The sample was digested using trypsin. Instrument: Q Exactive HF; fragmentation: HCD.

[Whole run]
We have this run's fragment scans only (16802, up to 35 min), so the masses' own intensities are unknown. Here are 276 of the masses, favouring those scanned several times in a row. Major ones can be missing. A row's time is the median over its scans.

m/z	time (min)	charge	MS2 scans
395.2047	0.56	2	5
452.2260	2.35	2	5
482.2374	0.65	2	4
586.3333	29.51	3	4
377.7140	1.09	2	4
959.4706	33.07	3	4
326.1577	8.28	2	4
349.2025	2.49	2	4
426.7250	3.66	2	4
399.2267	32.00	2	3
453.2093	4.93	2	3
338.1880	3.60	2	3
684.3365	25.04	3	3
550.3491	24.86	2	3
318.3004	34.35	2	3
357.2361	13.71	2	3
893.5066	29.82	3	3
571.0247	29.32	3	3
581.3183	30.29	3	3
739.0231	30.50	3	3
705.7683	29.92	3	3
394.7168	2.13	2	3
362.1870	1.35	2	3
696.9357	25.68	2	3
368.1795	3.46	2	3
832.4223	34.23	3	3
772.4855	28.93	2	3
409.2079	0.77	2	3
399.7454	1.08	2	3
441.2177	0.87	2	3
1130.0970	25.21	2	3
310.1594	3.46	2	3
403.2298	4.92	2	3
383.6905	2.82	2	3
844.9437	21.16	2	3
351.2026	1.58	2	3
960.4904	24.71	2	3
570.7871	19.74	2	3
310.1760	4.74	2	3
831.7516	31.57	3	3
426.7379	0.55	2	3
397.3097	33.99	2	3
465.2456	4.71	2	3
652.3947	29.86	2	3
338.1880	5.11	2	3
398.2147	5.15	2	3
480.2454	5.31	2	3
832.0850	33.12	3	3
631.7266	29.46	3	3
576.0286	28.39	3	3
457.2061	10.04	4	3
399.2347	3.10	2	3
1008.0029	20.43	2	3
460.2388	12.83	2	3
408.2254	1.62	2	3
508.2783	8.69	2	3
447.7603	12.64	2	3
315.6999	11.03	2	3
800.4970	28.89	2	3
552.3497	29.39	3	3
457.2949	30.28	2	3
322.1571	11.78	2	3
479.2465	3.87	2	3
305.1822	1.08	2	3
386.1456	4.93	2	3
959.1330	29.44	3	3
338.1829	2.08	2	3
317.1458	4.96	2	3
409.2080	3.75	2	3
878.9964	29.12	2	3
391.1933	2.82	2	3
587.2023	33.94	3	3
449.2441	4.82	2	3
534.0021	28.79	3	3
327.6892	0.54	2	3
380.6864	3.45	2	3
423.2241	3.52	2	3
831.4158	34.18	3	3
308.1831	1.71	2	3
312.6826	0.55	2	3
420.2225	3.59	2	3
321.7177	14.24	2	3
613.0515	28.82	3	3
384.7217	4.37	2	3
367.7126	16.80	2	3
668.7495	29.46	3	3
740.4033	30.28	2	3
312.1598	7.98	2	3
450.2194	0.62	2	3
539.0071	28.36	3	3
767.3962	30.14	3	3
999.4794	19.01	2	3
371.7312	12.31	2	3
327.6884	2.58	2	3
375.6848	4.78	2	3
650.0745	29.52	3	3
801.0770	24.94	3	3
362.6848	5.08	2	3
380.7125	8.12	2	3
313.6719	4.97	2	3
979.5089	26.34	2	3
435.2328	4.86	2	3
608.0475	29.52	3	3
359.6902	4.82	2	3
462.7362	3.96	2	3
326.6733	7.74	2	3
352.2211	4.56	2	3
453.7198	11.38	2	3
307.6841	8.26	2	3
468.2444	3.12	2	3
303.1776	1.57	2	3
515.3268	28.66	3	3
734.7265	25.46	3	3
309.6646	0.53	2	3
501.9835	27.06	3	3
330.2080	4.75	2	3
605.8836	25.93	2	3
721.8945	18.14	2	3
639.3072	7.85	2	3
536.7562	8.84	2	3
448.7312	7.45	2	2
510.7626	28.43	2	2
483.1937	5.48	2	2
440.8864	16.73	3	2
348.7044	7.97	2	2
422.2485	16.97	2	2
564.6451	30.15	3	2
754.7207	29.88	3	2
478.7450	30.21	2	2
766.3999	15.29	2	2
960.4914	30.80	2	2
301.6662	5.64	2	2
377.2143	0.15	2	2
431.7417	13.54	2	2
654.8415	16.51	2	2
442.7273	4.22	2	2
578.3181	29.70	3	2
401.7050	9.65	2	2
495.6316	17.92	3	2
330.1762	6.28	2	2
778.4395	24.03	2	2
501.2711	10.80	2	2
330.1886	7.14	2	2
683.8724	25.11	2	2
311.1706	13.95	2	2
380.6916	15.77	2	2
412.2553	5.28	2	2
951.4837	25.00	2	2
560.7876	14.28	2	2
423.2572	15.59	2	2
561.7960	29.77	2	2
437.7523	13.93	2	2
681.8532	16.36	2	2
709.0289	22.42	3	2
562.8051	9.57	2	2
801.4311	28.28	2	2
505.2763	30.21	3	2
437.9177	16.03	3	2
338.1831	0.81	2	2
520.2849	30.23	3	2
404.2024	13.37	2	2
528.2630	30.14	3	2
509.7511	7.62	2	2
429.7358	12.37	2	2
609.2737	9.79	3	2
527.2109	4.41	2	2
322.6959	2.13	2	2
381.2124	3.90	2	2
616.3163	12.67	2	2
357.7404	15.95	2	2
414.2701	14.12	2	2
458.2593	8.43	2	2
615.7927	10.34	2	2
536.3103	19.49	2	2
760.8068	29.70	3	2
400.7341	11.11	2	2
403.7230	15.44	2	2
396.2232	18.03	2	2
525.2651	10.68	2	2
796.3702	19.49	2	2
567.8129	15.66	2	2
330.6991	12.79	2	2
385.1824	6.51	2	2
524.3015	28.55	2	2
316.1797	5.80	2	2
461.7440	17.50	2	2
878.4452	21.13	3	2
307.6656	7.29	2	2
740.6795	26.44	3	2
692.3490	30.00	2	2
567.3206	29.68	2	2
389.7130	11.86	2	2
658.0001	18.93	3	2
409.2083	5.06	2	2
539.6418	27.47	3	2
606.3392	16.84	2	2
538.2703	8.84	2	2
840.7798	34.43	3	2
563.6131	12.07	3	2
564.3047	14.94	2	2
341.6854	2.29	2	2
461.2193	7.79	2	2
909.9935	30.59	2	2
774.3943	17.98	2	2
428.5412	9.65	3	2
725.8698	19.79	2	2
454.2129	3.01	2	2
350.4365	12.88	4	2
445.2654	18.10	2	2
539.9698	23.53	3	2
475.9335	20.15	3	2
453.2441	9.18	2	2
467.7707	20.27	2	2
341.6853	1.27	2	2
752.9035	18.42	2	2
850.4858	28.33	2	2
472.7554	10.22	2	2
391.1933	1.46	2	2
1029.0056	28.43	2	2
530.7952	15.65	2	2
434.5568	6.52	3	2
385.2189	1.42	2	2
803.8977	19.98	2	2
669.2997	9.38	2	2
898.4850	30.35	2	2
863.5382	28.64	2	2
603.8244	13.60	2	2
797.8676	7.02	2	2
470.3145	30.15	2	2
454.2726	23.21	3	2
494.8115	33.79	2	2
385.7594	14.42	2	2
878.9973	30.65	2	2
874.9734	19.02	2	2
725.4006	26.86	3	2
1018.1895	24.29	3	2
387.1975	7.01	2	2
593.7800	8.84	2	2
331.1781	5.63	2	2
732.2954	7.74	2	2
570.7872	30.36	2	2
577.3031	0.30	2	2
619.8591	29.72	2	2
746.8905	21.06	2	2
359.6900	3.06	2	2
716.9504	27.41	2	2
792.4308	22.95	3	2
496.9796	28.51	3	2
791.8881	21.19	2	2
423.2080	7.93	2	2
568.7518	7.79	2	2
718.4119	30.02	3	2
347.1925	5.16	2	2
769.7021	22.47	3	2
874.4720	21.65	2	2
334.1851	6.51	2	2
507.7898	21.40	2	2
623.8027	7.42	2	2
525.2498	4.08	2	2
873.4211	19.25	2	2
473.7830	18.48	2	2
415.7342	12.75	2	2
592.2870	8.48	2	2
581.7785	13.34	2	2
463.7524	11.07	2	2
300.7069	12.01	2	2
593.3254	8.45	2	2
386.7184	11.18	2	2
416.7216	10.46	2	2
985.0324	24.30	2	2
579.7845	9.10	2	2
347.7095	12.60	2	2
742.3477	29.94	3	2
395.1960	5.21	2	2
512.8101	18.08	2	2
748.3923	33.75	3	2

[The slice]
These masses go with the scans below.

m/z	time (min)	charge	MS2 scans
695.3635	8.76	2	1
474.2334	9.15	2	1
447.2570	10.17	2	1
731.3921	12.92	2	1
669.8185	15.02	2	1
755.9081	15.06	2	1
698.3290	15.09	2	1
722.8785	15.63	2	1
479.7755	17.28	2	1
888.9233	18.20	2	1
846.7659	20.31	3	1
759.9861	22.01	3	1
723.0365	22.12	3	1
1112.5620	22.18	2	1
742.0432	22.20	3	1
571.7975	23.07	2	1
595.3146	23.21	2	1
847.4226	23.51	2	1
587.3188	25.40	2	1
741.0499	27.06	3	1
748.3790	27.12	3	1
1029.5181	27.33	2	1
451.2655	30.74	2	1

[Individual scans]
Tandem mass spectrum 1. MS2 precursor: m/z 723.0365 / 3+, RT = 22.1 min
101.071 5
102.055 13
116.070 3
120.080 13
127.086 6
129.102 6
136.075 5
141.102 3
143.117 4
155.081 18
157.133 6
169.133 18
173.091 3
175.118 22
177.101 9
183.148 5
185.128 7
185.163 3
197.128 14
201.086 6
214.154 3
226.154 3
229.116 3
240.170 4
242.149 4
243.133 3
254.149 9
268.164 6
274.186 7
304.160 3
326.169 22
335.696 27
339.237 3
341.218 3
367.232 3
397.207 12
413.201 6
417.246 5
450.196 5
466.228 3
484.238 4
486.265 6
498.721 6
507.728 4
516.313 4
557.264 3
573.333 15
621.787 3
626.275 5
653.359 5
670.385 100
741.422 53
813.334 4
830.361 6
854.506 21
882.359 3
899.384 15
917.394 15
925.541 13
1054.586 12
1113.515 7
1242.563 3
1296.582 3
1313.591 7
Candidate sequences: {"GPIENDGFSPVEAIAPGVIER": "99%"}
Annotated peaks:
| m/z | ion |
|---|---|
| 175.12 | y(1) |
| 304.16 | y(2) |
| 417.25 | y(3) |
| 516.31 | y(4) |
| 573.33 | y(5) |
| 670.39 | y(6) |
| 335.70 | y(6)++ |
| 741.42 | y(7) |
| 854.51 | y(8) |
| 925.54 | y(9) |
| 1054.59 | y(10) |
| 155.08 | b(2) |
| 268.16 | b(3) |
| 397.21 | b(4) |
| 626.28 | b(6) |
| 830.36 | b(8) |
| 917.39 | b(9) |
| 1113.52 | b(11) |
| 1242.56 | b(12) |
| 1313.59 | b(13) |
| 653.36 | y(6)-NH3 |
| 813.33 | b(8)-NH3 |
| 899.38 | b(9)-H2O |
| 127.09 | a(2) |
| 240.17 | a(3) |
| 157.13 | internal AI-CO |
| 169.13 | internal PV-CO |
| 173.09 | internal EA-CO |
| 185.13 | internal AI |
| 197.13 | internal PV |
| 201.09 | internal EA |
| 229.12 | internal VE |
| 243.13 | internal IE |
| 254.15 | internal PGV |
| 326.17 | internal PVE |
| 367.23 | internal PGVI |
| 413.20 | internal SPVE |
| 102.06 | immonium E |
| 120.08 | immonium F |

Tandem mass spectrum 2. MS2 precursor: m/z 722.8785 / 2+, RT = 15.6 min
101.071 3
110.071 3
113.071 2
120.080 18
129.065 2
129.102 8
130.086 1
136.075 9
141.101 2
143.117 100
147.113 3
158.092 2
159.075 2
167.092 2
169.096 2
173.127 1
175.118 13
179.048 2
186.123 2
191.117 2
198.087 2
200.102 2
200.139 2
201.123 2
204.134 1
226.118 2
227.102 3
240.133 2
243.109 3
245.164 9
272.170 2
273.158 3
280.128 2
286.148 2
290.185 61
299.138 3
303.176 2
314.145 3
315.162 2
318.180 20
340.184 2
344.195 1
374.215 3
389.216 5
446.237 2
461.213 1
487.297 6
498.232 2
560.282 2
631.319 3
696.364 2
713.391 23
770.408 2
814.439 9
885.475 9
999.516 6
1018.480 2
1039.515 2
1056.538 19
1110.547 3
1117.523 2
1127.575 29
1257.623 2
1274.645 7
Candidate sequences: {"[Carbamidomethyl]-LFAGNATPELAQR": "85%"}
Annotated peaks:
| m/z | ion |
|---|---|
| 175.12 | y(1) |
| 303.18 | y(2) |
| 374.22 | y(3) |
| 487.30 | y(4) |
| 713.39 | y(6) |
| 814.44 | y(7) |
| 885.48 | y(8) |
| 999.52 | y(9) |
| 1056.54 | y(10) |
| 1127.58 | y(11) |
| 1274.65 | y(12) |
| 318.18 | b(2) |
| 389.22 | b(3) |
| 446.24 | b(4) |
| 560.28 | b(5) |
| 631.32 | b(6) |
| 158.09 | y(1)-NH3 |
| 286.15 | y(2)-NH3 |
| 696.36 | y(6)-NH3 |
| 1039.52 | y(10)-NH3 |
| 1110.55 | y(11)-NH3 |
| 1257.62 | y(12)-NH3 |
| 143.12 | a(1) |
| 290.19 | a(2) |
| 129.07 | internal AG |
| 200.10 | internal AQ |
| 227.10 | internal PE |
| 243.11 | internal AGN |
| 314.15 | internal AGNA |
| 340.18 | internal PEL |
| 101.07 | immonium Q |
| 120.08 | immonium F |

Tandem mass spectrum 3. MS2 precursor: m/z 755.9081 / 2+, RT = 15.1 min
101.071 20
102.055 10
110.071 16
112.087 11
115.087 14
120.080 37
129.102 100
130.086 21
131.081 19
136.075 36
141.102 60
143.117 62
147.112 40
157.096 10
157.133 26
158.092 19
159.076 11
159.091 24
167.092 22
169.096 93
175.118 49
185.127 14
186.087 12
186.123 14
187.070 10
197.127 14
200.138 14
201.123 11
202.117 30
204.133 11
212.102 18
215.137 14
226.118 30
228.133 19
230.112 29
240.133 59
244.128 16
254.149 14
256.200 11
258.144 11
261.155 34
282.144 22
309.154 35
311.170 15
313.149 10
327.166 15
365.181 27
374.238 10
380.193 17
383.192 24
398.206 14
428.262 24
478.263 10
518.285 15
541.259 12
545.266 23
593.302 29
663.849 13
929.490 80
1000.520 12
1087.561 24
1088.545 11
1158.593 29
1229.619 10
Candidate sequences: {"ALPAASAPQSVELEK": "99%"}
Annotated peaks:
| m/z | ion |
|---|---|
| 147.11 | y(1) |
| 518.29 | y(4) |
| 929.49 | y(8) |
| 1000.52 | y(9) |
| 1087.56 | y(10) |
| 1158.59 | y(11) |
| 1229.62 | y(12) |
| 663.85 | y(13)++ |
| 185.13 | b(2) |
| 129.10 | y(1)-H2O |
| 130.09 | y(1)-NH3 |
| 258.14 | y(2)-H2O |
| 157.13 | a(2) |
| 101.07 | immonium Q |
| 102.06 | immonium E |

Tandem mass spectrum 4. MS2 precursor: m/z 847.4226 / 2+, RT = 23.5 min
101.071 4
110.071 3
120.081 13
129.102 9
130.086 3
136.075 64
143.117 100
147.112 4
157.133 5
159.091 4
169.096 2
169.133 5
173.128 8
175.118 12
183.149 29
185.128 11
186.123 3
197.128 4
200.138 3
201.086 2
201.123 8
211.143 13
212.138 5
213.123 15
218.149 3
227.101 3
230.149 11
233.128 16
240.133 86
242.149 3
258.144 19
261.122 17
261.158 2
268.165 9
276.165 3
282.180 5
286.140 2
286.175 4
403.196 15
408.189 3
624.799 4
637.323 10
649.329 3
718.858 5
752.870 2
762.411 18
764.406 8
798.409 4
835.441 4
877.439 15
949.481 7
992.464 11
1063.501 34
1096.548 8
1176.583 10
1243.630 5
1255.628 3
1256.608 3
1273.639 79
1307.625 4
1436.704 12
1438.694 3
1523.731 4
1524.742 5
Candidate sequences: {"TSPYFFNAGLFNTGR with an M+2 precursor": "70%"}
Annotated peaks:
| m/z | ion |
|---|---|
| 175.12 | y(1) |
| 764.41 | y(7) |
| 835.44 | y(8) |
| 949.48 | y(9) |
| 1096.55 | y(10) |
| 1243.63 | y(11) |
| 286.14 | b(3) |
| 258.14 | a(3) |
| 120.08 | immonium F |
| 136.08 | immonium Y |

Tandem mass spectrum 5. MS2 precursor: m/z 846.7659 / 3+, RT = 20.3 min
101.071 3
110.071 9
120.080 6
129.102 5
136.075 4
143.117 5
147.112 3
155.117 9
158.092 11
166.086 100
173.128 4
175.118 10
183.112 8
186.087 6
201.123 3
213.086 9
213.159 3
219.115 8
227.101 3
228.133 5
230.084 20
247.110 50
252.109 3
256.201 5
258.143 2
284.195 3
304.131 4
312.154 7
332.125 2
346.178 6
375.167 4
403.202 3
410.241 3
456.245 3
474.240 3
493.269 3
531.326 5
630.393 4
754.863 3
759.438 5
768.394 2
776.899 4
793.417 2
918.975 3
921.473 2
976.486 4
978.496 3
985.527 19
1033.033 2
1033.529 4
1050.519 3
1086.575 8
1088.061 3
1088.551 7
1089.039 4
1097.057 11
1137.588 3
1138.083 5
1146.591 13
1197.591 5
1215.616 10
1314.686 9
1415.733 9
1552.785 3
Candidate sequences: {"VM[Oxidation]VGAIDVANHTVETPEEVAATLR": "99%"}
Annotated peaks:
| m/z | ion |
|---|---|
| 175.12 | y(1) |
| 531.33 | y(5) |
| 630.39 | y(6) |
| 759.44 | y(7) |
| 985.53 | y(9) |
| 493.27 | y(9)++ |
| 1086.58 | y(10) |
| 1215.62 | y(11) |
| 1314.69 | y(12) |
| 1415.73 | y(13) |
| 1552.79 | y(14) |
| 776.90 | y(14)++ |
| 918.98 | y(17)++ |
| 976.49 | y(18)++ |
| 1033.03 | y(19)++ |
| 1097.06 | y(21)++ |
| 1146.59 | y(22)++ |
| 247.11 | b(2) |
| 346.18 | b(3) |
| 403.20 | b(4) |
| 474.24 | b(5) |
| 158.09 | y(1)-NH3 |
| 1088.06 | y(21)-H2O++ |
| 1088.55 | y(21)-NH3++ |
| 1137.59 | y(22)-H2O++ |
| 1138.08 | y(22)-NH3++ |
| 183.11 | b(2)-CH4SO |
| 410.24 | b(5)-CH4SO |
| 219.12 | a(2) |
| 173.13 | internal TV-CO |
| 186.09 | internal AN |
| 201.12 | internal TV |
| 227.10 | internal PE |
| 228.13 | internal VGA |
| 252.11 | internal NH |
| 304.13 | internal M[Oxidation]VG |
| 375.17 | internal M[Oxidation]VGA |
| 110.07 | immonium H |
| 1033.53 | y(19)++ M+1 |

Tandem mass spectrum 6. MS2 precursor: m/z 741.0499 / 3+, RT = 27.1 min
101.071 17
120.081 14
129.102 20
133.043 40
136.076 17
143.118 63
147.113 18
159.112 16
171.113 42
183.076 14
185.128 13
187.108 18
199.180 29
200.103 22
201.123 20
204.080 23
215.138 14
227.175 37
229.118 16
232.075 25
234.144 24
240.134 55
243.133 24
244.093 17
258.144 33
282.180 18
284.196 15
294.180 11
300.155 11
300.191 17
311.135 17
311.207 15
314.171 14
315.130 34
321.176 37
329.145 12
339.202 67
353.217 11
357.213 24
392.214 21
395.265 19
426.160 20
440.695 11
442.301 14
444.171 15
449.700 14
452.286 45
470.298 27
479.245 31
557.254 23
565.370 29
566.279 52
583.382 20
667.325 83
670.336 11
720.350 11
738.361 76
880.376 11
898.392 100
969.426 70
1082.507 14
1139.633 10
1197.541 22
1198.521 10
Candidate sequences: {"GLSVLLLEAQDLAC[Carbamidomethyl]ATSSASSK": "99%"}
Annotated peaks:
| m/z | ion |
|---|---|
| 147.11 | y(1) |
| 234.14 | y(2) |
| 321.18 | y(3) |
| 392.21 | y(4) |
| 479.25 | y(5) |
| 566.28 | y(6) |
| 667.33 | y(7) |
| 738.36 | y(8) |
| 898.39 | y(9) |
| 449.70 | y(9)++ |
| 969.43 | y(10) |
| 1082.51 | y(11) |
| 1197.54 | y(12) |
| 171.11 | b(2) |
| 258.14 | b(3) |
| 357.21 | b(4) |
| 470.30 | b(5) |
| 583.38 | b(6) |
| 1139.63 | b(11) |
| 129.10 | y(1)-H2O |
| 720.35 | y(8)-H2O |
| 880.38 | y(9)-H2O |
| 440.70 | y(9)-H2O++ |
| 240.13 | b(3)-H2O |
| 339.20 | b(4)-H2O |
| 452.29 | b(5)-H2O |
| 565.37 | b(6)-H2O |
| 143.12 | a(2) |
| 442.30 | a(5) |
| 159.11 | internal SV-CO |
| 185.13 | internal LA |
| 187.11 | internal SV |
| 199.18 | internal LL-CO |
| 200.10 | internal AQ |
| 201.12 | internal LS |
| 204.08 | internal AC[Carbamidomethyl]-CO |
| 215.14 | internal LE-CO |
| 227.18 | internal LL |
| 229.12 | internal DL |
| 232.08 | internal AC[Carbamidomethyl] |
| 243.13 | internal LE |
| 244.09 | internal QD |
| 282.18 | internal LSV-H2O |
| 300.16 | internal DLA |
| 300.19 | internal LSV |
| 311.14 | internal EAQ-H2O |
| 314.17 | internal LEA |
| 315.13 | internal AQD |
| 329.15 | internal EAQ |
| 444.17 | internal EAQD |
| 101.07 | immonium Q |
| 133.04 | immonium C(cam) |

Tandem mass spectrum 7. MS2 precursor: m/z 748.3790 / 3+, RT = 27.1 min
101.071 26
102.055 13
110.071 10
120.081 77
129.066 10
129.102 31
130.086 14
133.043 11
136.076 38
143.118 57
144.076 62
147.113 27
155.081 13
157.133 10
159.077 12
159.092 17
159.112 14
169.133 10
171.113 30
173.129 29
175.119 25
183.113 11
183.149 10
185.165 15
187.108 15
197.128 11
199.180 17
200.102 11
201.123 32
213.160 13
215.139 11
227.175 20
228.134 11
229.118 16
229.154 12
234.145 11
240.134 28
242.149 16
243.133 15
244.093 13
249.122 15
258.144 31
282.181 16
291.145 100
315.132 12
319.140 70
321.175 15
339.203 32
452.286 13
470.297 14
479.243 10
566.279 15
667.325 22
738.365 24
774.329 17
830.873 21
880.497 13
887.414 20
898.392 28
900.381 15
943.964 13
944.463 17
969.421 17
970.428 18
Relative to scan 6, this peptide measures about 21.99 Da heavier. Recurring here: that scan's y(2), y(3), y(5), y(6), y(7), y(8), y(9) and y(10).
Candidate sequences: {"GLSVLLLEAQDLAC[Carbamidomethyl]ATSSASSK with a sodium ion in place of a proton (+21.982 Da); the site is not settled": "90%"}
Annotated peaks:
| m/z | ion |
|---|---|
| 147.11 | y(1) |
| 234.15 | y(2) |
| 321.18 | y(3) |
| 479.24 | y(5) |
| 566.28 | y(6) |
| 667.33 | y(7) |
| 738.37 | y(8) |
| 898.39 | y(9) |
| 969.42 | y(10) |
| 774.33 | y(15)++ |
| 830.87 | y(16)++ |
| 887.41 | y(17)++ |
| 943.96 | y(18)++ |
| 171.11 | b(2) |
| 258.14 | b(3) |
| 470.30 | b(5) |
| 129.10 | y(1)-H2O |
| 130.09 | y(1)-NH3 |
| 240.13 | b(3)-H2O |
| 339.20 | b(4)-H2O |
| 452.29 | b(5)-H2O |
| 143.12 | a(2) |
| 101.07 | immonium Q |
| 102.06 | immonium E |
| 133.04 | immonium C(cam) |
| 944.46 | y(18)++ M+1 |
| 970.43 | y(10) M+1 |

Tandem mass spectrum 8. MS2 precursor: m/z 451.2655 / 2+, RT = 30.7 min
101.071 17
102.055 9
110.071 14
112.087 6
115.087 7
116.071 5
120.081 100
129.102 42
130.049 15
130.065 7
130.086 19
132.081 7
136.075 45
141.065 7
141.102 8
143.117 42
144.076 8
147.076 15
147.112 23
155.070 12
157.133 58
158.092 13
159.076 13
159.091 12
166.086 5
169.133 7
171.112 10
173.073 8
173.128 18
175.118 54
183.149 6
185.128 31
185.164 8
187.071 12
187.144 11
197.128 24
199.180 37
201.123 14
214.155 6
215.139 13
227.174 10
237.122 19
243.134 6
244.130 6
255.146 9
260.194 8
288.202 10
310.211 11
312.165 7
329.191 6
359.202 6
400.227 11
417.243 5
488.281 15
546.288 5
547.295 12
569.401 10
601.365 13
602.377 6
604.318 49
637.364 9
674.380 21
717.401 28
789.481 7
Candidate sequences: {"ALIGFAGPR": "99%"}
Annotated peaks:
| m/z | ion |
|---|---|
| 175.12 | y(1) |
| 329.19 | y(3) |
| 400.23 | y(4) |
| 547.30 | y(5) |
| 604.32 | y(6) |
| 717.40 | y(7) |
| 359.20 | y(7)++ |
| 185.13 | b(2) |
| 158.09 | y(1)-NH3 |
| 255.15 | y(2)-NH3 |
| 312.17 | y(3)-NH3 |
| 157.13 | a(2) |
| 112.09 | immonium R-NH3 |
| 120.08 | immonium F |

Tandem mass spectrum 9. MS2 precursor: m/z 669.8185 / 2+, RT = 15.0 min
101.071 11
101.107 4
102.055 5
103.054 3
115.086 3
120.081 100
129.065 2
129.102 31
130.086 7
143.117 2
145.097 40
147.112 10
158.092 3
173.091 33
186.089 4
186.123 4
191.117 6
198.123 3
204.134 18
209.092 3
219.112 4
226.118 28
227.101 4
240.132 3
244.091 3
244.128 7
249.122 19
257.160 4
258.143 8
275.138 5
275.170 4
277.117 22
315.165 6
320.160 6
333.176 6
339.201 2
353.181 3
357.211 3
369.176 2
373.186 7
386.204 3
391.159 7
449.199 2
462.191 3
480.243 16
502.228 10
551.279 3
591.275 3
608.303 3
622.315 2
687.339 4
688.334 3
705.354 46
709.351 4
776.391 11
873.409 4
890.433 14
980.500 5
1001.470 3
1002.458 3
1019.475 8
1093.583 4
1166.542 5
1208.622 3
Candidate sequences: {"TAFENAPQFEGK": "99%"}
Annotated peaks:
| m/z | ion |
|---|---|
| 147.11 | y(1) |
| 204.13 | y(2) |
| 333.18 | y(3) |
| 480.24 | y(4) |
| 608.30 | y(5) |
| 705.35 | y(6) |
| 353.18 | y(6)++ |
| 776.39 | y(7) |
| 890.43 | y(8) |
| 1019.48 | y(9) |
| 1166.54 | y(10) |
| 173.09 | b(2) |
| 320.16 | b(3) |
| 449.20 | b(4) |
| 129.10 | y(1)-H2O |
| 130.09 | y(1)-NH3 |
| 186.12 | y(2)-H2O |
| 315.17 | y(3)-H2O |
| 591.28 | y(5)-NH3 |
| 687.34 | y(6)-H2O |
| 688.33 | y(6)-NH3 |
| 873.41 | y(8)-NH3 |
| 1001.47 | y(9)-H2O |
| 1002.46 | y(9)-NH3 |
| 145.10 | a(2) |
| 191.12 | internal AF-CO |
| 198.12 | internal PQ-CO |
| 219.11 | internal AF |
| 226.12 | internal PQ |
| 244.09 | internal EN |
| 249.12 | internal FE-CO |
| 277.12 | internal FE |
| 373.19 | internal PQF |
| 391.16 | internal FEN |
| 502.23 | internal PQFE |
| 101.07 | immonium Q |
| 101.11 | immonium K |
| 102.06 | immonium E |
| 120.08 | immonium F |

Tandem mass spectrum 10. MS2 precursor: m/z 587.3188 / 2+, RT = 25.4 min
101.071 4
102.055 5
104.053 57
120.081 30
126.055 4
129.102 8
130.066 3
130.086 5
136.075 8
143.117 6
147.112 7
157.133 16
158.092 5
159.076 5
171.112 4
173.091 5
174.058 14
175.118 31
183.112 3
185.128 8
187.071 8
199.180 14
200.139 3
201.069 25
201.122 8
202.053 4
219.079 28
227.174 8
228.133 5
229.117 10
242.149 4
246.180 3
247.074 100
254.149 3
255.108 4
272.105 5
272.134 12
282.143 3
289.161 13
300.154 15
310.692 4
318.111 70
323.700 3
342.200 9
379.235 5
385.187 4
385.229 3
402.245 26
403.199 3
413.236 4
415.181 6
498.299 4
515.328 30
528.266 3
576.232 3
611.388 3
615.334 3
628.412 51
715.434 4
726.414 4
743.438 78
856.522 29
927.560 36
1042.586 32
Candidate sequences: {"MDALDLLLNR": "99%"}
Annotated peaks:
| m/z | ion |
|---|---|
| 175.12 | y(1) |
| 289.16 | y(2) |
| 402.25 | y(3) |
| 515.33 | y(4) |
| 628.41 | y(5) |
| 743.44 | y(6) |
| 856.52 | y(7) |
| 927.56 | y(8) |
| 1042.59 | y(9) |
| 247.07 | b(2) |
| 318.11 | b(3) |
| 158.09 | y(1)-NH3 |
| 272.13 | y(2)-NH3 |
| 498.30 | y(4)-NH3 |
| 611.39 | y(5)-NH3 |
| 726.41 | y(6)-NH3 |
| 219.08 | a(2) |
| 157.13 | internal AL-CO |
| 159.08 | internal DA-CO |
| 185.13 | internal AL |
| 187.07 | internal DA |
| 199.18 | internal LL-CO |
| 200.14 | internal LN-CO |
| 201.12 | internal LD-CO |
| 227.17 | internal LL |
| 228.13 | internal LN |
| 229.12 | internal LD |
| 300.15 | internal DAL |
| 342.20 | internal LDL |
| 413.24 | internal ALDL |
| 415.18 | internal DALD |
| 104.05 | immonium M |

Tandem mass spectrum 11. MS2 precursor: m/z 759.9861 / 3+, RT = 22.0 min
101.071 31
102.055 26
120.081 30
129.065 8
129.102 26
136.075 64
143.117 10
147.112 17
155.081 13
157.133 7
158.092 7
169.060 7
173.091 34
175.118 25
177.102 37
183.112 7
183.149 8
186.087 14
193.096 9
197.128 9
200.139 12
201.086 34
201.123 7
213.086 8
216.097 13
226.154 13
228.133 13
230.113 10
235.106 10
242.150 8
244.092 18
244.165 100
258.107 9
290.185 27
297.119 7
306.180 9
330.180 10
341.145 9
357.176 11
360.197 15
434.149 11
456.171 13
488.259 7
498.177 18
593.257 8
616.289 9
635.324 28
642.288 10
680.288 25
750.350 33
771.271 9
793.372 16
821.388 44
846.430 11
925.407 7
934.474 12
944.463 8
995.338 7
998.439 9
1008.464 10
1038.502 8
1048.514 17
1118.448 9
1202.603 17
Candidate sequences: no reliable match

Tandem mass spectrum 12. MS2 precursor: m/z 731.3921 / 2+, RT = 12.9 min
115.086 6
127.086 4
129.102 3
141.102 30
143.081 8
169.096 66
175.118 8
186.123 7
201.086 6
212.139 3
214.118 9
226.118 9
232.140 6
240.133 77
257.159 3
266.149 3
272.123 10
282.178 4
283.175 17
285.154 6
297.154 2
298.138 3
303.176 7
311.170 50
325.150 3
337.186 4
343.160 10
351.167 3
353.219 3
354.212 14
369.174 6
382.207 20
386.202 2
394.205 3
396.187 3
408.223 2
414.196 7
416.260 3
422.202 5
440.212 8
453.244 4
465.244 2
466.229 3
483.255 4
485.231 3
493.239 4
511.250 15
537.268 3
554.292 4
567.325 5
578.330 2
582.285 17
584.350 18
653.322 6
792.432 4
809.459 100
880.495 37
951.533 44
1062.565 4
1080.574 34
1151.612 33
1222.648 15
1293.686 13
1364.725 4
Candidate sequences: {"PAAAAEAAPQPALAGR": "99%"}
Annotated peaks:
| m/z | ion |
|---|---|
| 175.12 | y(1) |
| 232.14 | y(2) |
| 303.18 | y(3) |
| 416.26 | y(4) |
| 584.35 | y(6) |
| 809.46 | y(8) |
| 880.50 | y(9) |
| 951.53 | y(10) |
| 1080.57 | y(11) |
| 1151.61 | y(12) |
| 1222.65 | y(13) |
| 1293.69 | y(14) |
| 1364.73 | y(15) |
| 169.10 | b(2) |
| 240.13 | b(3) |
| 311.17 | b(4) |
| 382.21 | b(5) |
| 511.25 | b(6) |
| 582.29 | b(7) |
| 653.32 | b(8) |
| 567.33 | y(6)-NH3 |
| 792.43 | y(8)-NH3 |
| 1062.57 | y(11)-H2O |
| 493.24 | b(6)-H2O |
| 141.10 | a(2) |
| 212.14 | a(3) |
| 283.18 | a(4) |
| 354.21 | a(5) |
| 483.26 | a(6) |
| 554.29 | a(7) |
| 115.09 | internal AA-CO |
| 143.08 | internal AA |
| 201.09 | internal AE |
| 214.12 | internal AAA |
| 226.12 | internal PQ |
| 272.12 | internal AAE |
| 282.18 | internal PAL |
| 285.15 | internal AAAA |
| 297.15 | internal APQ |
| 343.16 | internal AAAE |
| 353.22 | internal PALA |
| 369.17 | internal EAAP |
| 394.21 | internal APQP |
| 578.33 | internal PQPALA |

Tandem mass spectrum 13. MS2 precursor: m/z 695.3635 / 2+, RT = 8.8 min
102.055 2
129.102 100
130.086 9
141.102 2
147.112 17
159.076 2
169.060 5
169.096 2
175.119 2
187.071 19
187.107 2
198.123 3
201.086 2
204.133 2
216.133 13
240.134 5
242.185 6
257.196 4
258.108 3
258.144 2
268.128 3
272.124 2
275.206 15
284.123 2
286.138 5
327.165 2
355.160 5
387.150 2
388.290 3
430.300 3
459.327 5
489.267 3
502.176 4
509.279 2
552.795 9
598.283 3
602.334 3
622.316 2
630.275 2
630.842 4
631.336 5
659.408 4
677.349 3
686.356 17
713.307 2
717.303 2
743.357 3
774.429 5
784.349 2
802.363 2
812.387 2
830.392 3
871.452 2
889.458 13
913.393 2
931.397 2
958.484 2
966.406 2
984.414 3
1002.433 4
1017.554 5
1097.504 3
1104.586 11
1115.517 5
Candidate sequences: {"EGVSKDDAEALKK": "99%"}
Annotated peaks:
| m/z | ion |
|---|---|
| 147.11 | y(1) |
| 275.21 | y(2) |
| 388.29 | y(3) |
| 459.33 | y(4) |
| 659.41 | y(6) |
| 774.43 | y(7) |
| 889.46 | y(8) |
| 1017.55 | y(9) |
| 509.28 | y(9)++ |
| 1104.59 | y(10) |
| 552.80 | y(10)++ |
| 602.33 | y(11)++ |
| 630.84 | y(12)++ |
| 187.07 | b(2) |
| 286.14 | b(3) |
| 931.40 | b(9) |
| 1002.43 | b(10) |
| 1115.52 | b(11) |
| 129.10 | y(1)-H2O |
| 130.09 | y(1)-NH3 |
| 257.20 | y(2)-H2O |
| 871.45 | y(8)-H2O |
| 169.06 | b(2)-H2O |
| 268.13 | b(3)-H2O |
| 355.16 | b(4)-H2O |
| 598.28 | b(6)-H2O |
| 713.31 | b(7)-H2O |
| 784.35 | b(8)-H2O |
| 913.39 | b(9)-H2O |
| 984.41 | b(10)-H2O |
| 1097.50 | b(11)-H2O |
| 102.06 | a(1) |
| 159.08 | a(2) |
| 258.14 | a(3) |
| 686.36 | prec-H2O++ |
| 169.10 | internal VS-H2O |
| 187.11 | internal VS |
| 198.12 | internal SK-H2O |
| 201.09 | internal AE |
| 216.13 | internal SK |
| 242.19 | internal LK |
| 272.12 | internal AEA |
| 387.15 | internal DAEA |

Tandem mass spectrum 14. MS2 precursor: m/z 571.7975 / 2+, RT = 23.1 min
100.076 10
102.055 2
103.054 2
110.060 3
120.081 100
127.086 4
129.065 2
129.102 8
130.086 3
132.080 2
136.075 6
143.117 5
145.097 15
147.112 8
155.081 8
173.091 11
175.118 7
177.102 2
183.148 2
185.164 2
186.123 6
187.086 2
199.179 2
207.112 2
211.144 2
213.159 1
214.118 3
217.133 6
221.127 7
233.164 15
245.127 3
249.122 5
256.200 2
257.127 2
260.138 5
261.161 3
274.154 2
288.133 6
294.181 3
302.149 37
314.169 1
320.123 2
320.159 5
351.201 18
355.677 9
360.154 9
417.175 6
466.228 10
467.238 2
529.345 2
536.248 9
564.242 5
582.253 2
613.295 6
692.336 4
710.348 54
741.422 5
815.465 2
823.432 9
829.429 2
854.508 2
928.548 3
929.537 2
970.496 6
Candidate sequences: {"ATFLPFDGFK": "99%"}
Annotated peaks:
| m/z | ion |
|---|---|
| 147.11 | y(1) |
| 294.18 | y(2) |
| 351.20 | y(3) |
| 466.23 | y(4) |
| 613.30 | y(5) |
| 710.35 | y(6) |
| 355.68 | y(6)++ |
| 823.43 | y(7) |
| 970.50 | y(8) |
| 173.09 | b(2) |
| 320.16 | b(3) |
| 129.10 | y(1)-H2O |
| 130.09 | y(1)-NH3 |
| 692.34 | y(6)-H2O |
| 155.08 | b(2)-H2O |
| 302.15 | b(3)-H2O |
| 145.10 | a(2) |
| 183.15 | internal LP-CO |
| 211.14 | internal LP |
| 217.13 | internal PF-CO |
| 221.13 | internal TF-CO |
| 233.16 | internal FL-CO |
| 245.13 | internal PF |
| 249.12 | internal TF |
| 261.16 | internal FL |
| 320.12 | internal FDG |
| 360.15 | internal PFD |
| 417.18 | internal PFDG |
| 564.24 | internal PFDGF |
| 120.08 | immonium F |

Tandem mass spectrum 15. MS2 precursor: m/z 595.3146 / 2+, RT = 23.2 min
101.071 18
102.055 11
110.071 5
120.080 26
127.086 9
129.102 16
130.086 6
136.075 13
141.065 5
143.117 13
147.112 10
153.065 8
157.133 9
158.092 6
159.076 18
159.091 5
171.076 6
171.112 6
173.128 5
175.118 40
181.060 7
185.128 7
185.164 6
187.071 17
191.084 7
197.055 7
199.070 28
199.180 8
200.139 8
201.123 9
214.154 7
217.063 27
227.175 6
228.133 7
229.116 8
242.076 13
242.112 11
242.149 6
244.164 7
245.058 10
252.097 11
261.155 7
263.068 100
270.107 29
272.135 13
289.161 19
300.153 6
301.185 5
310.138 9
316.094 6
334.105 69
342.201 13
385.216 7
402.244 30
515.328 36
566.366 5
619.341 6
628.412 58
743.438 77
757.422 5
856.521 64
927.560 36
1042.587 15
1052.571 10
Compared with scan 10, the neutral mass is about 15.99 Da heavier. Shared peaks include scan 10's y(2), y(3), y(4), y(5), y(6), y(7), y(8) and y(9). Shifted by that mass: that scan's b(2) to 263.07, b(3) to 334.11.
Candidate sequences: {"M[Oxidation]DALDLLLNR": "99%"}
Annotated peaks:
| m/z | ion |
|---|---|
| 175.12 | y(1) |
| 289.16 | y(2) |
| 402.24 | y(3) |
| 515.33 | y(4) |
| 628.41 | y(5) |
| 743.44 | y(6) |
| 856.52 | y(7) |
| 927.56 | y(8) |
| 1042.59 | y(9) |
| 263.07 | b(2) |
| 334.11 | b(3) |
| 158.09 | y(1)-NH3 |
| 272.14 | y(2)-NH3 |
| 385.22 | y(3)-NH3 |
| 199.07 | b(2)-CH4SO |
| 245.06 | b(2)-H2O |
| 270.11 | b(3)-CH4SO |
| 316.09 | b(3)-H2O |
| 157.13 | internal AL-CO |
| 159.08 | internal DA-CO |
| 185.13 | internal AL |
| 187.07 | internal DA |
| 199.18 | internal LL-CO |
| 200.14 | internal LN-CO |
| 201.12 | internal LD-CO |
| 227.18 | internal LL |
| 228.13 | internal LN |
| 229.12 | internal LD |
| 300.15 | internal DAL |
| 342.20 | internal LDL |

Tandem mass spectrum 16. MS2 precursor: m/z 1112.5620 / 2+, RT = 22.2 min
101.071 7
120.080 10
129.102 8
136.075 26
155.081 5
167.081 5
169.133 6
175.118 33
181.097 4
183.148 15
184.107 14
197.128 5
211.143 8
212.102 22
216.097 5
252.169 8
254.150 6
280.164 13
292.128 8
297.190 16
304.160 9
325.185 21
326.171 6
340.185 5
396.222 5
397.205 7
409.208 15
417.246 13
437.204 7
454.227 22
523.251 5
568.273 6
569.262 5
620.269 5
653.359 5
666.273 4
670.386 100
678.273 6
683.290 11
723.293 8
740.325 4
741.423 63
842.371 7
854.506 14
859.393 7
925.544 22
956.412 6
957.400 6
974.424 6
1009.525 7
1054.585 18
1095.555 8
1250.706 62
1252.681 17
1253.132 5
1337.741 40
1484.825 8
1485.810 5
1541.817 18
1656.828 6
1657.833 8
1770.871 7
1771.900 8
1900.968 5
Candidate sequences: {"[Carbamidomethyl]-GPIENDGFSPVEAIAPGVIER": "45%"}
Annotated peaks:
| m/z | ion |
|---|---|
| 175.12 | y(1) |
| 304.16 | y(2) |
| 417.25 | y(3) |
| 670.39 | y(6) |
| 741.42 | y(7) |
| 854.51 | y(8) |
| 925.54 | y(9) |
| 1054.59 | y(10) |
| 1250.71 | y(12) |
| 1337.74 | y(13) |
| 1541.82 | y(15) |
| 212.10 | b(2) |
| 325.19 | b(3) |
| 454.23 | b(4) |
| 568.27 | b(5) |
| 683.29 | b(6) |
| 740.33 | b(7) |
| 974.42 | b(9) |
| 653.36 | y(6)-NH3 |
| 666.27 | b(6)-NH3 |
| 723.29 | b(7)-NH3 |
| 956.41 | b(9)-H2O |
| 957.40 | b(9)-NH3 |
| 184.11 | a(2) |
| 297.19 | a(3) |
| 155.08 | internal PG |
| 169.13 | internal PV-CO |
| 183.15 | internal PI-CO |
| 197.13 | internal PV |
| 211.14 | internal PI |
| 254.15 | internal PGV |
| 292.13 | internal GFS |
| 326.17 | internal PVE |
| 340.19 | internal PIE |
| 397.21 | internal PVEA |
| 120.08 | immonium F |

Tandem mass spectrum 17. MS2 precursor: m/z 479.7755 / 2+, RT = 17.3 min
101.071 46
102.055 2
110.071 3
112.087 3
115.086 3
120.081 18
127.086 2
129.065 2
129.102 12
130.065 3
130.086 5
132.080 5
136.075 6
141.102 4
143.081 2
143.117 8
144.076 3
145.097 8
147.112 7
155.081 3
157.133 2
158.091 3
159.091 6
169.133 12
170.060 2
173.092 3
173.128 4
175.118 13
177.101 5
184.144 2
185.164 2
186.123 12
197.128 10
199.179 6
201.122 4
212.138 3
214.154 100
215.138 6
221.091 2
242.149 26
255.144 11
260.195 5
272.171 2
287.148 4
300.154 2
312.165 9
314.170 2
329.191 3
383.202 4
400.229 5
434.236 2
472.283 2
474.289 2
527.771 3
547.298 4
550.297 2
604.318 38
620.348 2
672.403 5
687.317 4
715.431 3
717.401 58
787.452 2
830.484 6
Relative to scan 8, the neutral mass is about 57.02 Da heavier. The peaks in common include that scan's y(1), y(3), y(4), y(5), y(6) and y(7). Moved by the same mass: scan 8's b(2) to 242.15.
Candidate sequences: {"[Carbamidomethyl]-ALIGFAGPR": "90%"}
Annotated peaks:
| m/z | ion |
|---|---|
| 175.12 | y(1) |
| 272.17 | y(2) |
| 329.19 | y(3) |
| 400.23 | y(4) |
| 547.30 | y(5) |
| 604.32 | y(6) |
| 717.40 | y(7) |
| 830.48 | y(8) |
| 129.07 | b(1) |
| 242.15 | b(2) |
| 158.09 | y(1)-NH3 |
| 255.14 | y(2)-NH3 |
| 312.17 | y(3)-NH3 |
| 383.20 | y(4)-NH3 |
| 101.07 | a(1) |
| 214.15 | a(2) |
| 127.09 | internal GP-CO |
| 155.08 | internal GP |
| 112.09 | immonium R-NH3 |
| 120.08 | immonium F |

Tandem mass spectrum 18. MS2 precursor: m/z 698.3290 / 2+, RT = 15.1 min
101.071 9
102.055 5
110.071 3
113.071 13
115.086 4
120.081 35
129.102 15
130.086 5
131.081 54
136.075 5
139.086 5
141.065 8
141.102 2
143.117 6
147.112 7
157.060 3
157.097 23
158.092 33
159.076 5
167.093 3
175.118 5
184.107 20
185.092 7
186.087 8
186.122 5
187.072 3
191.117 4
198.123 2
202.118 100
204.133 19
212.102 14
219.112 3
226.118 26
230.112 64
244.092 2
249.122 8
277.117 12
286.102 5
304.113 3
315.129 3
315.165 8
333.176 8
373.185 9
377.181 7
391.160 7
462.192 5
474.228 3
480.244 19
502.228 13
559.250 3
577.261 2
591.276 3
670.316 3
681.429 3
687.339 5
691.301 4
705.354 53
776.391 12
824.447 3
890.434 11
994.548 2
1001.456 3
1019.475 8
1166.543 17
Against scan 9, this peptide measures about 57.02 Da heavier. The peaks in common include that scan's y(2), y(3), y(4), y(6), y(7), y(8), y(9) and y(10). Shifted by that mass: that scan's b(2) to 230.11, b(3) to 377.18.
Candidate sequences: {"[Carbamidomethyl]-TAFENAPQFEGK": "90%"}
Annotated peaks:
| m/z | ion |
|---|---|
| 147.11 | y(1) |
| 204.13 | y(2) |
| 333.18 | y(3) |
| 480.24 | y(4) |
| 705.35 | y(6) |
| 776.39 | y(7) |
| 890.43 | y(8) |
| 1019.48 | y(9) |
| 1166.54 | y(10) |
| 159.08 | b(1) |
| 230.11 | b(2) |
| 377.18 | b(3) |
| 691.30 | b(6) |
| 129.10 | y(1)-H2O |
| 130.09 | y(1)-NH3 |
| 186.12 | y(2)-H2O |
| 315.17 | y(3)-H2O |
| 591.28 | y(5)-NH3 |
| 687.34 | y(6)-H2O |
| 1001.46 | y(9)-H2O |
| 212.10 | b(2)-H2O |
| 131.08 | a(1) |
| 202.12 | a(2) |
| 158.09 | internal NA-CO |
| 186.09 | internal NA |
| 187.07 | internal EG |
| 191.12 | internal AF-CO |
| 198.12 | internal PQ-CO |
| 219.11 | internal AF |
| 226.12 | internal PQ |
| 244.09 | internal EN |
| 249.12 | internal FE-CO |
| 277.12 | internal FE |
| 315.13 | internal ENA |
| 373.19 | internal PQF |
| 391.16 | internal FEN |
| 502.23 | internal PQFE |
| 559.25 | internal PQFEG |
| 101.07 | immonium Q |
| 102.06 | immonium E |
| 120.08 | immonium F |

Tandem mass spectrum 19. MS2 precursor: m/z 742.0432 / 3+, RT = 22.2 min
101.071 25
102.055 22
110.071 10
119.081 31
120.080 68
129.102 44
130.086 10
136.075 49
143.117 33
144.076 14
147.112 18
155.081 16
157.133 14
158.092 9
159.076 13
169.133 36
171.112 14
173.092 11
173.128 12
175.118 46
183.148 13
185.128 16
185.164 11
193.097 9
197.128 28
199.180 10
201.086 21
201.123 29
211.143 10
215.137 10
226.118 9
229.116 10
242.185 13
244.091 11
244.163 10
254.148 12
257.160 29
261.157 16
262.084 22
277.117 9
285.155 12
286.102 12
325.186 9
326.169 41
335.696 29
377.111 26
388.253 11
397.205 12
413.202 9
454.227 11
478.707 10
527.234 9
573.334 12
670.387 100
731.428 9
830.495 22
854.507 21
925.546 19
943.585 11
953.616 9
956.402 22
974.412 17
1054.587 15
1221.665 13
Candidate sequences: {"[Carbamidomethyl]-GPIENDGFSPVEAIAPGVIER": "30%"}
Annotated peaks:
| m/z | ion |
|---|---|
| 175.12 | y(1) |
| 573.33 | y(5) |
| 670.39 | y(6) |
| 335.70 | y(6)++ |
| 854.51 | y(8) |
| 925.55 | y(9) |
| 1054.59 | y(10) |
| 325.19 | b(3) |
| 454.23 | b(4) |
| 974.41 | b(9) |
| 158.09 | y(1)-NH3 |
| 956.40 | b(9)-H2O |
| 226.12 | internal APG |
| 254.15 | internal PGV |
| 326.17 | internal PVE |
| 397.21 | internal PVEA |
| 413.20 | internal SPVE |
| 102.06 | immonium E |
| 120.08 | immonium F |

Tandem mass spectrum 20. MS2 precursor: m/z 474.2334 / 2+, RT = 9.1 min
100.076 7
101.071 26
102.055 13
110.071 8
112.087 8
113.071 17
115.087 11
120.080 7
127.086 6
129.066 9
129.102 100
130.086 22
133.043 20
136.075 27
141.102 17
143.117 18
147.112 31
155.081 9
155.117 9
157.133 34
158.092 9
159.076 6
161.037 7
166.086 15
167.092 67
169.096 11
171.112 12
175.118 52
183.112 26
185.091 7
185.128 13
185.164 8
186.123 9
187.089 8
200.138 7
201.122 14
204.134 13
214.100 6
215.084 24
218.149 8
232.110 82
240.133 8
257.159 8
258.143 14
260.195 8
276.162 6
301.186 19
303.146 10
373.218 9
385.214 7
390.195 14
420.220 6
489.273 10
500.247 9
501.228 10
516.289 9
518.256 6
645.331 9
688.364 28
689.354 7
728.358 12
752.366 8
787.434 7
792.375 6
Candidate sequences: {"C[Carbamidomethyl]VGIQNEK": "98%"}
Annotated peaks:
| m/z | ion |
|---|---|
| 147.11 | y(1) |
| 390.20 | y(3) |
| 518.26 | y(4) |
| 688.36 | y(6) |
| 787.43 | y(7) |
| 129.10 | y(1)-H2O |
| 130.09 | y(1)-NH3 |
| 258.14 | y(2)-H2O |
| 500.25 | y(4)-H2O |
| 501.23 | y(4)-NH3 |
| 385.21 | y(7)-H2O++ |
| 133.04 | a(1) |
| 232.11 | a(2) |
| 101.07 | immonium Q |
| 102.06 | immonium E |

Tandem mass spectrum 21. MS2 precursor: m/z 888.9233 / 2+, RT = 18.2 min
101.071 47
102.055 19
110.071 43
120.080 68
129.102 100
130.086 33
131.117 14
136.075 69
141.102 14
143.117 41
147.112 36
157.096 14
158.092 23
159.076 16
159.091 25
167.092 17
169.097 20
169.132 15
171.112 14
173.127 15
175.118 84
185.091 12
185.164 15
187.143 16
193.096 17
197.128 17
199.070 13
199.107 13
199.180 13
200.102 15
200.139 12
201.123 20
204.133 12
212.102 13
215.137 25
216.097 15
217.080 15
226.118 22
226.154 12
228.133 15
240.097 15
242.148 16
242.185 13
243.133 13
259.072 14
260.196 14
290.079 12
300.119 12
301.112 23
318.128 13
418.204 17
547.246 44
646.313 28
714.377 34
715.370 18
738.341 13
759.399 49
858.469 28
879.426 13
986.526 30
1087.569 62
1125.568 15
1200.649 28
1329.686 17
Candidate sequences: {"GDQM[Oxidation]ELTQVLVENER": "99%"}
Annotated peaks:
| m/z | ion |
|---|---|
| 175.12 | y(1) |
| 418.20 | y(3) |
| 547.25 | y(4) |
| 646.31 | y(5) |
| 759.40 | y(6) |
| 858.47 | y(7) |
| 986.53 | y(8) |
| 1087.57 | y(9) |
| 1200.65 | y(10) |
| 1329.69 | y(11) |
| 301.11 | b(3) |
| 158.09 | y(1)-NH3 |
| 101.07 | immonium Q |
| 102.06 | immonium E |

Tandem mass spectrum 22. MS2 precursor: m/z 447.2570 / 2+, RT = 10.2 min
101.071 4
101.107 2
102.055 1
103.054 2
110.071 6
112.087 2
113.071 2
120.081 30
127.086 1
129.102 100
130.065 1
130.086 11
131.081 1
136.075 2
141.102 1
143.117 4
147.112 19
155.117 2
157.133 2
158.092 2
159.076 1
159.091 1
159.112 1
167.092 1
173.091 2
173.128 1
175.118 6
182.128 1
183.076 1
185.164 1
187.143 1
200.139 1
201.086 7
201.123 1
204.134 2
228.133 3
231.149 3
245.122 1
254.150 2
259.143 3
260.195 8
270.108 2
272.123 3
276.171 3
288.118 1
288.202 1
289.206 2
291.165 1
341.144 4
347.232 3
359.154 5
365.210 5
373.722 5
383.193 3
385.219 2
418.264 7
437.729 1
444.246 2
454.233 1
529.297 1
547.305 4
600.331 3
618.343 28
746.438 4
Candidate sequences: {"FKAEASLK": "99%"}
Annotated peaks:
| m/z | ion |
|---|---|
| 147.11 | y(1) |
| 260.20 | y(2) |
| 347.23 | y(3) |
| 418.26 | y(4) |
| 547.31 | y(5) |
| 618.34 | y(6) |
| 746.44 | y(7) |
| 373.72 | y(7)++ |
| 276.17 | b(2) |
| 129.10 | y(1)-H2O |
| 130.09 | y(1)-NH3 |
| 201.12 | y(4)-NH3++ |
| 529.30 | y(5)-H2O |
| 600.33 | y(6)-H2O |
| 365.21 | y(7)-NH3++ |
| 259.14 | b(2)-NH3 |
| 270.11 | internal EAS-H2O |
| 272.12 | internal AEA |
| 288.12 | internal EAS |
| 359.15 | internal AEAS |
| 101.11 | immonium K |
| 102.06 | immonium E |
| 120.08 | immonium F |

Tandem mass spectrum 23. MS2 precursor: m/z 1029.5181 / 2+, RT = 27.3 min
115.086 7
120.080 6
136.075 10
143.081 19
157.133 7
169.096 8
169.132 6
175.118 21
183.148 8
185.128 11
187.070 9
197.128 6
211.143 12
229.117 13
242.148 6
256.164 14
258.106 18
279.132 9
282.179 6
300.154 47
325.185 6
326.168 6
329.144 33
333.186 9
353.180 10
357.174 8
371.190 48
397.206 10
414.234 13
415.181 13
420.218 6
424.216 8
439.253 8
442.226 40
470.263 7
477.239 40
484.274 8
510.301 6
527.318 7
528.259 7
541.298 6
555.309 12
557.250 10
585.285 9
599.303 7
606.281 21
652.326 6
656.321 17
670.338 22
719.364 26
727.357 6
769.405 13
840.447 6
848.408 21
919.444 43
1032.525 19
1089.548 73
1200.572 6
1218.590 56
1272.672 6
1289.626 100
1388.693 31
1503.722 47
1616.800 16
Candidate sequences: {"AALDALDVAEGLAELEGSSAR": "99%"}
Annotated peaks:
| m/z | ion |
|---|---|
| 175.12 | y(1) |
| 333.19 | y(3) |
| 420.22 | y(4) |
| 477.24 | y(5) |
| 606.28 | y(6) |
| 719.36 | y(7) |
| 848.41 | y(8) |
| 919.44 | y(9) |
| 1032.53 | y(10) |
| 1089.55 | y(11) |
| 1218.59 | y(12) |
| 1289.63 | y(13) |
| 1388.69 | y(14) |
| 1503.72 | y(15) |
| 1616.80 | y(16) |
| 143.08 | b(2) |
| 256.16 | b(3) |
| 371.19 | b(4) |
| 442.23 | b(5) |
| 555.31 | b(6) |
| 670.34 | b(7) |
| 769.41 | b(8) |
| 840.45 | b(9) |
| 1200.57 | y(12)-H2O |
| 353.18 | b(4)-H2O |
| 424.22 | b(5)-H2O |
| 652.33 | b(7)-H2O |
| 115.09 | a(2) |
| 414.23 | a(5) |
| 527.32 | a(6) |
| 157.13 | internal AL-CO |
| 185.13 | internal AL |
| 187.07 | internal DA |
| 229.12 | internal LD |
| 242.15 | internal GLA |
| 258.11 | internal AEG |
| 300.15 | internal ALD |
| 357.17 | internal VAEG |
| 415.18 | internal DALD |

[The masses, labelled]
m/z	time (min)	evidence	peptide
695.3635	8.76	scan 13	EGVSKDDAEALKK
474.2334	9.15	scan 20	C[Carbamidomethyl]VGIQNEK
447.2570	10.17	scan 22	FKAEASLK
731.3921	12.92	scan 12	PAAAAEAAPQPALAGR
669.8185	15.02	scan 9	TAFENAPQFEGK
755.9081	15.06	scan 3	ALPAASAPQSVELEK
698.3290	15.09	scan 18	[Carbamidomethyl]-TAFENAPQFEGK
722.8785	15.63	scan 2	[Carbamidomethyl]-LFAGNATPELAQR
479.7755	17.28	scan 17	[Carbamidomethyl]-ALIGFAGPR
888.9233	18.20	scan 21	GDQM[Oxidation]ELTQVLVENER
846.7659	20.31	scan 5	VM[Oxidation]VGAIDVANHTVETPEEVAATLR
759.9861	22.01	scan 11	no label
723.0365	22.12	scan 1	GPIENDGFSPVEAIAPGVIER
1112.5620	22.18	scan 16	[Carbamidomethyl]-GPIENDGFSPVEAIAPGVIER (only a guess)
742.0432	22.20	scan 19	[Carbamidomethyl]-GPIENDGFSPVEAIAPGVIER (only a guess)
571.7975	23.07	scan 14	ATFLPFDGFK
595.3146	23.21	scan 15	M[Oxidation]DALDLLLNR
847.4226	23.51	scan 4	TSPYFFNAGLFNTGR with an M+2 precursor (uncertain)
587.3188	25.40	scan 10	MDALDLLLNR
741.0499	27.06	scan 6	GLSVLLLEAQDLAC[Carbamidomethyl]ATSSASSK
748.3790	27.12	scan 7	GLSVLLLEAQDLAC[Carbamidomethyl]ATSSASSK + a sodium ion in place of a proton (+21.982 Da) (site open)
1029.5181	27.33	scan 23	AALDALDVAEGLAELEGSSAR
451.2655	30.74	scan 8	ALIGFAGPR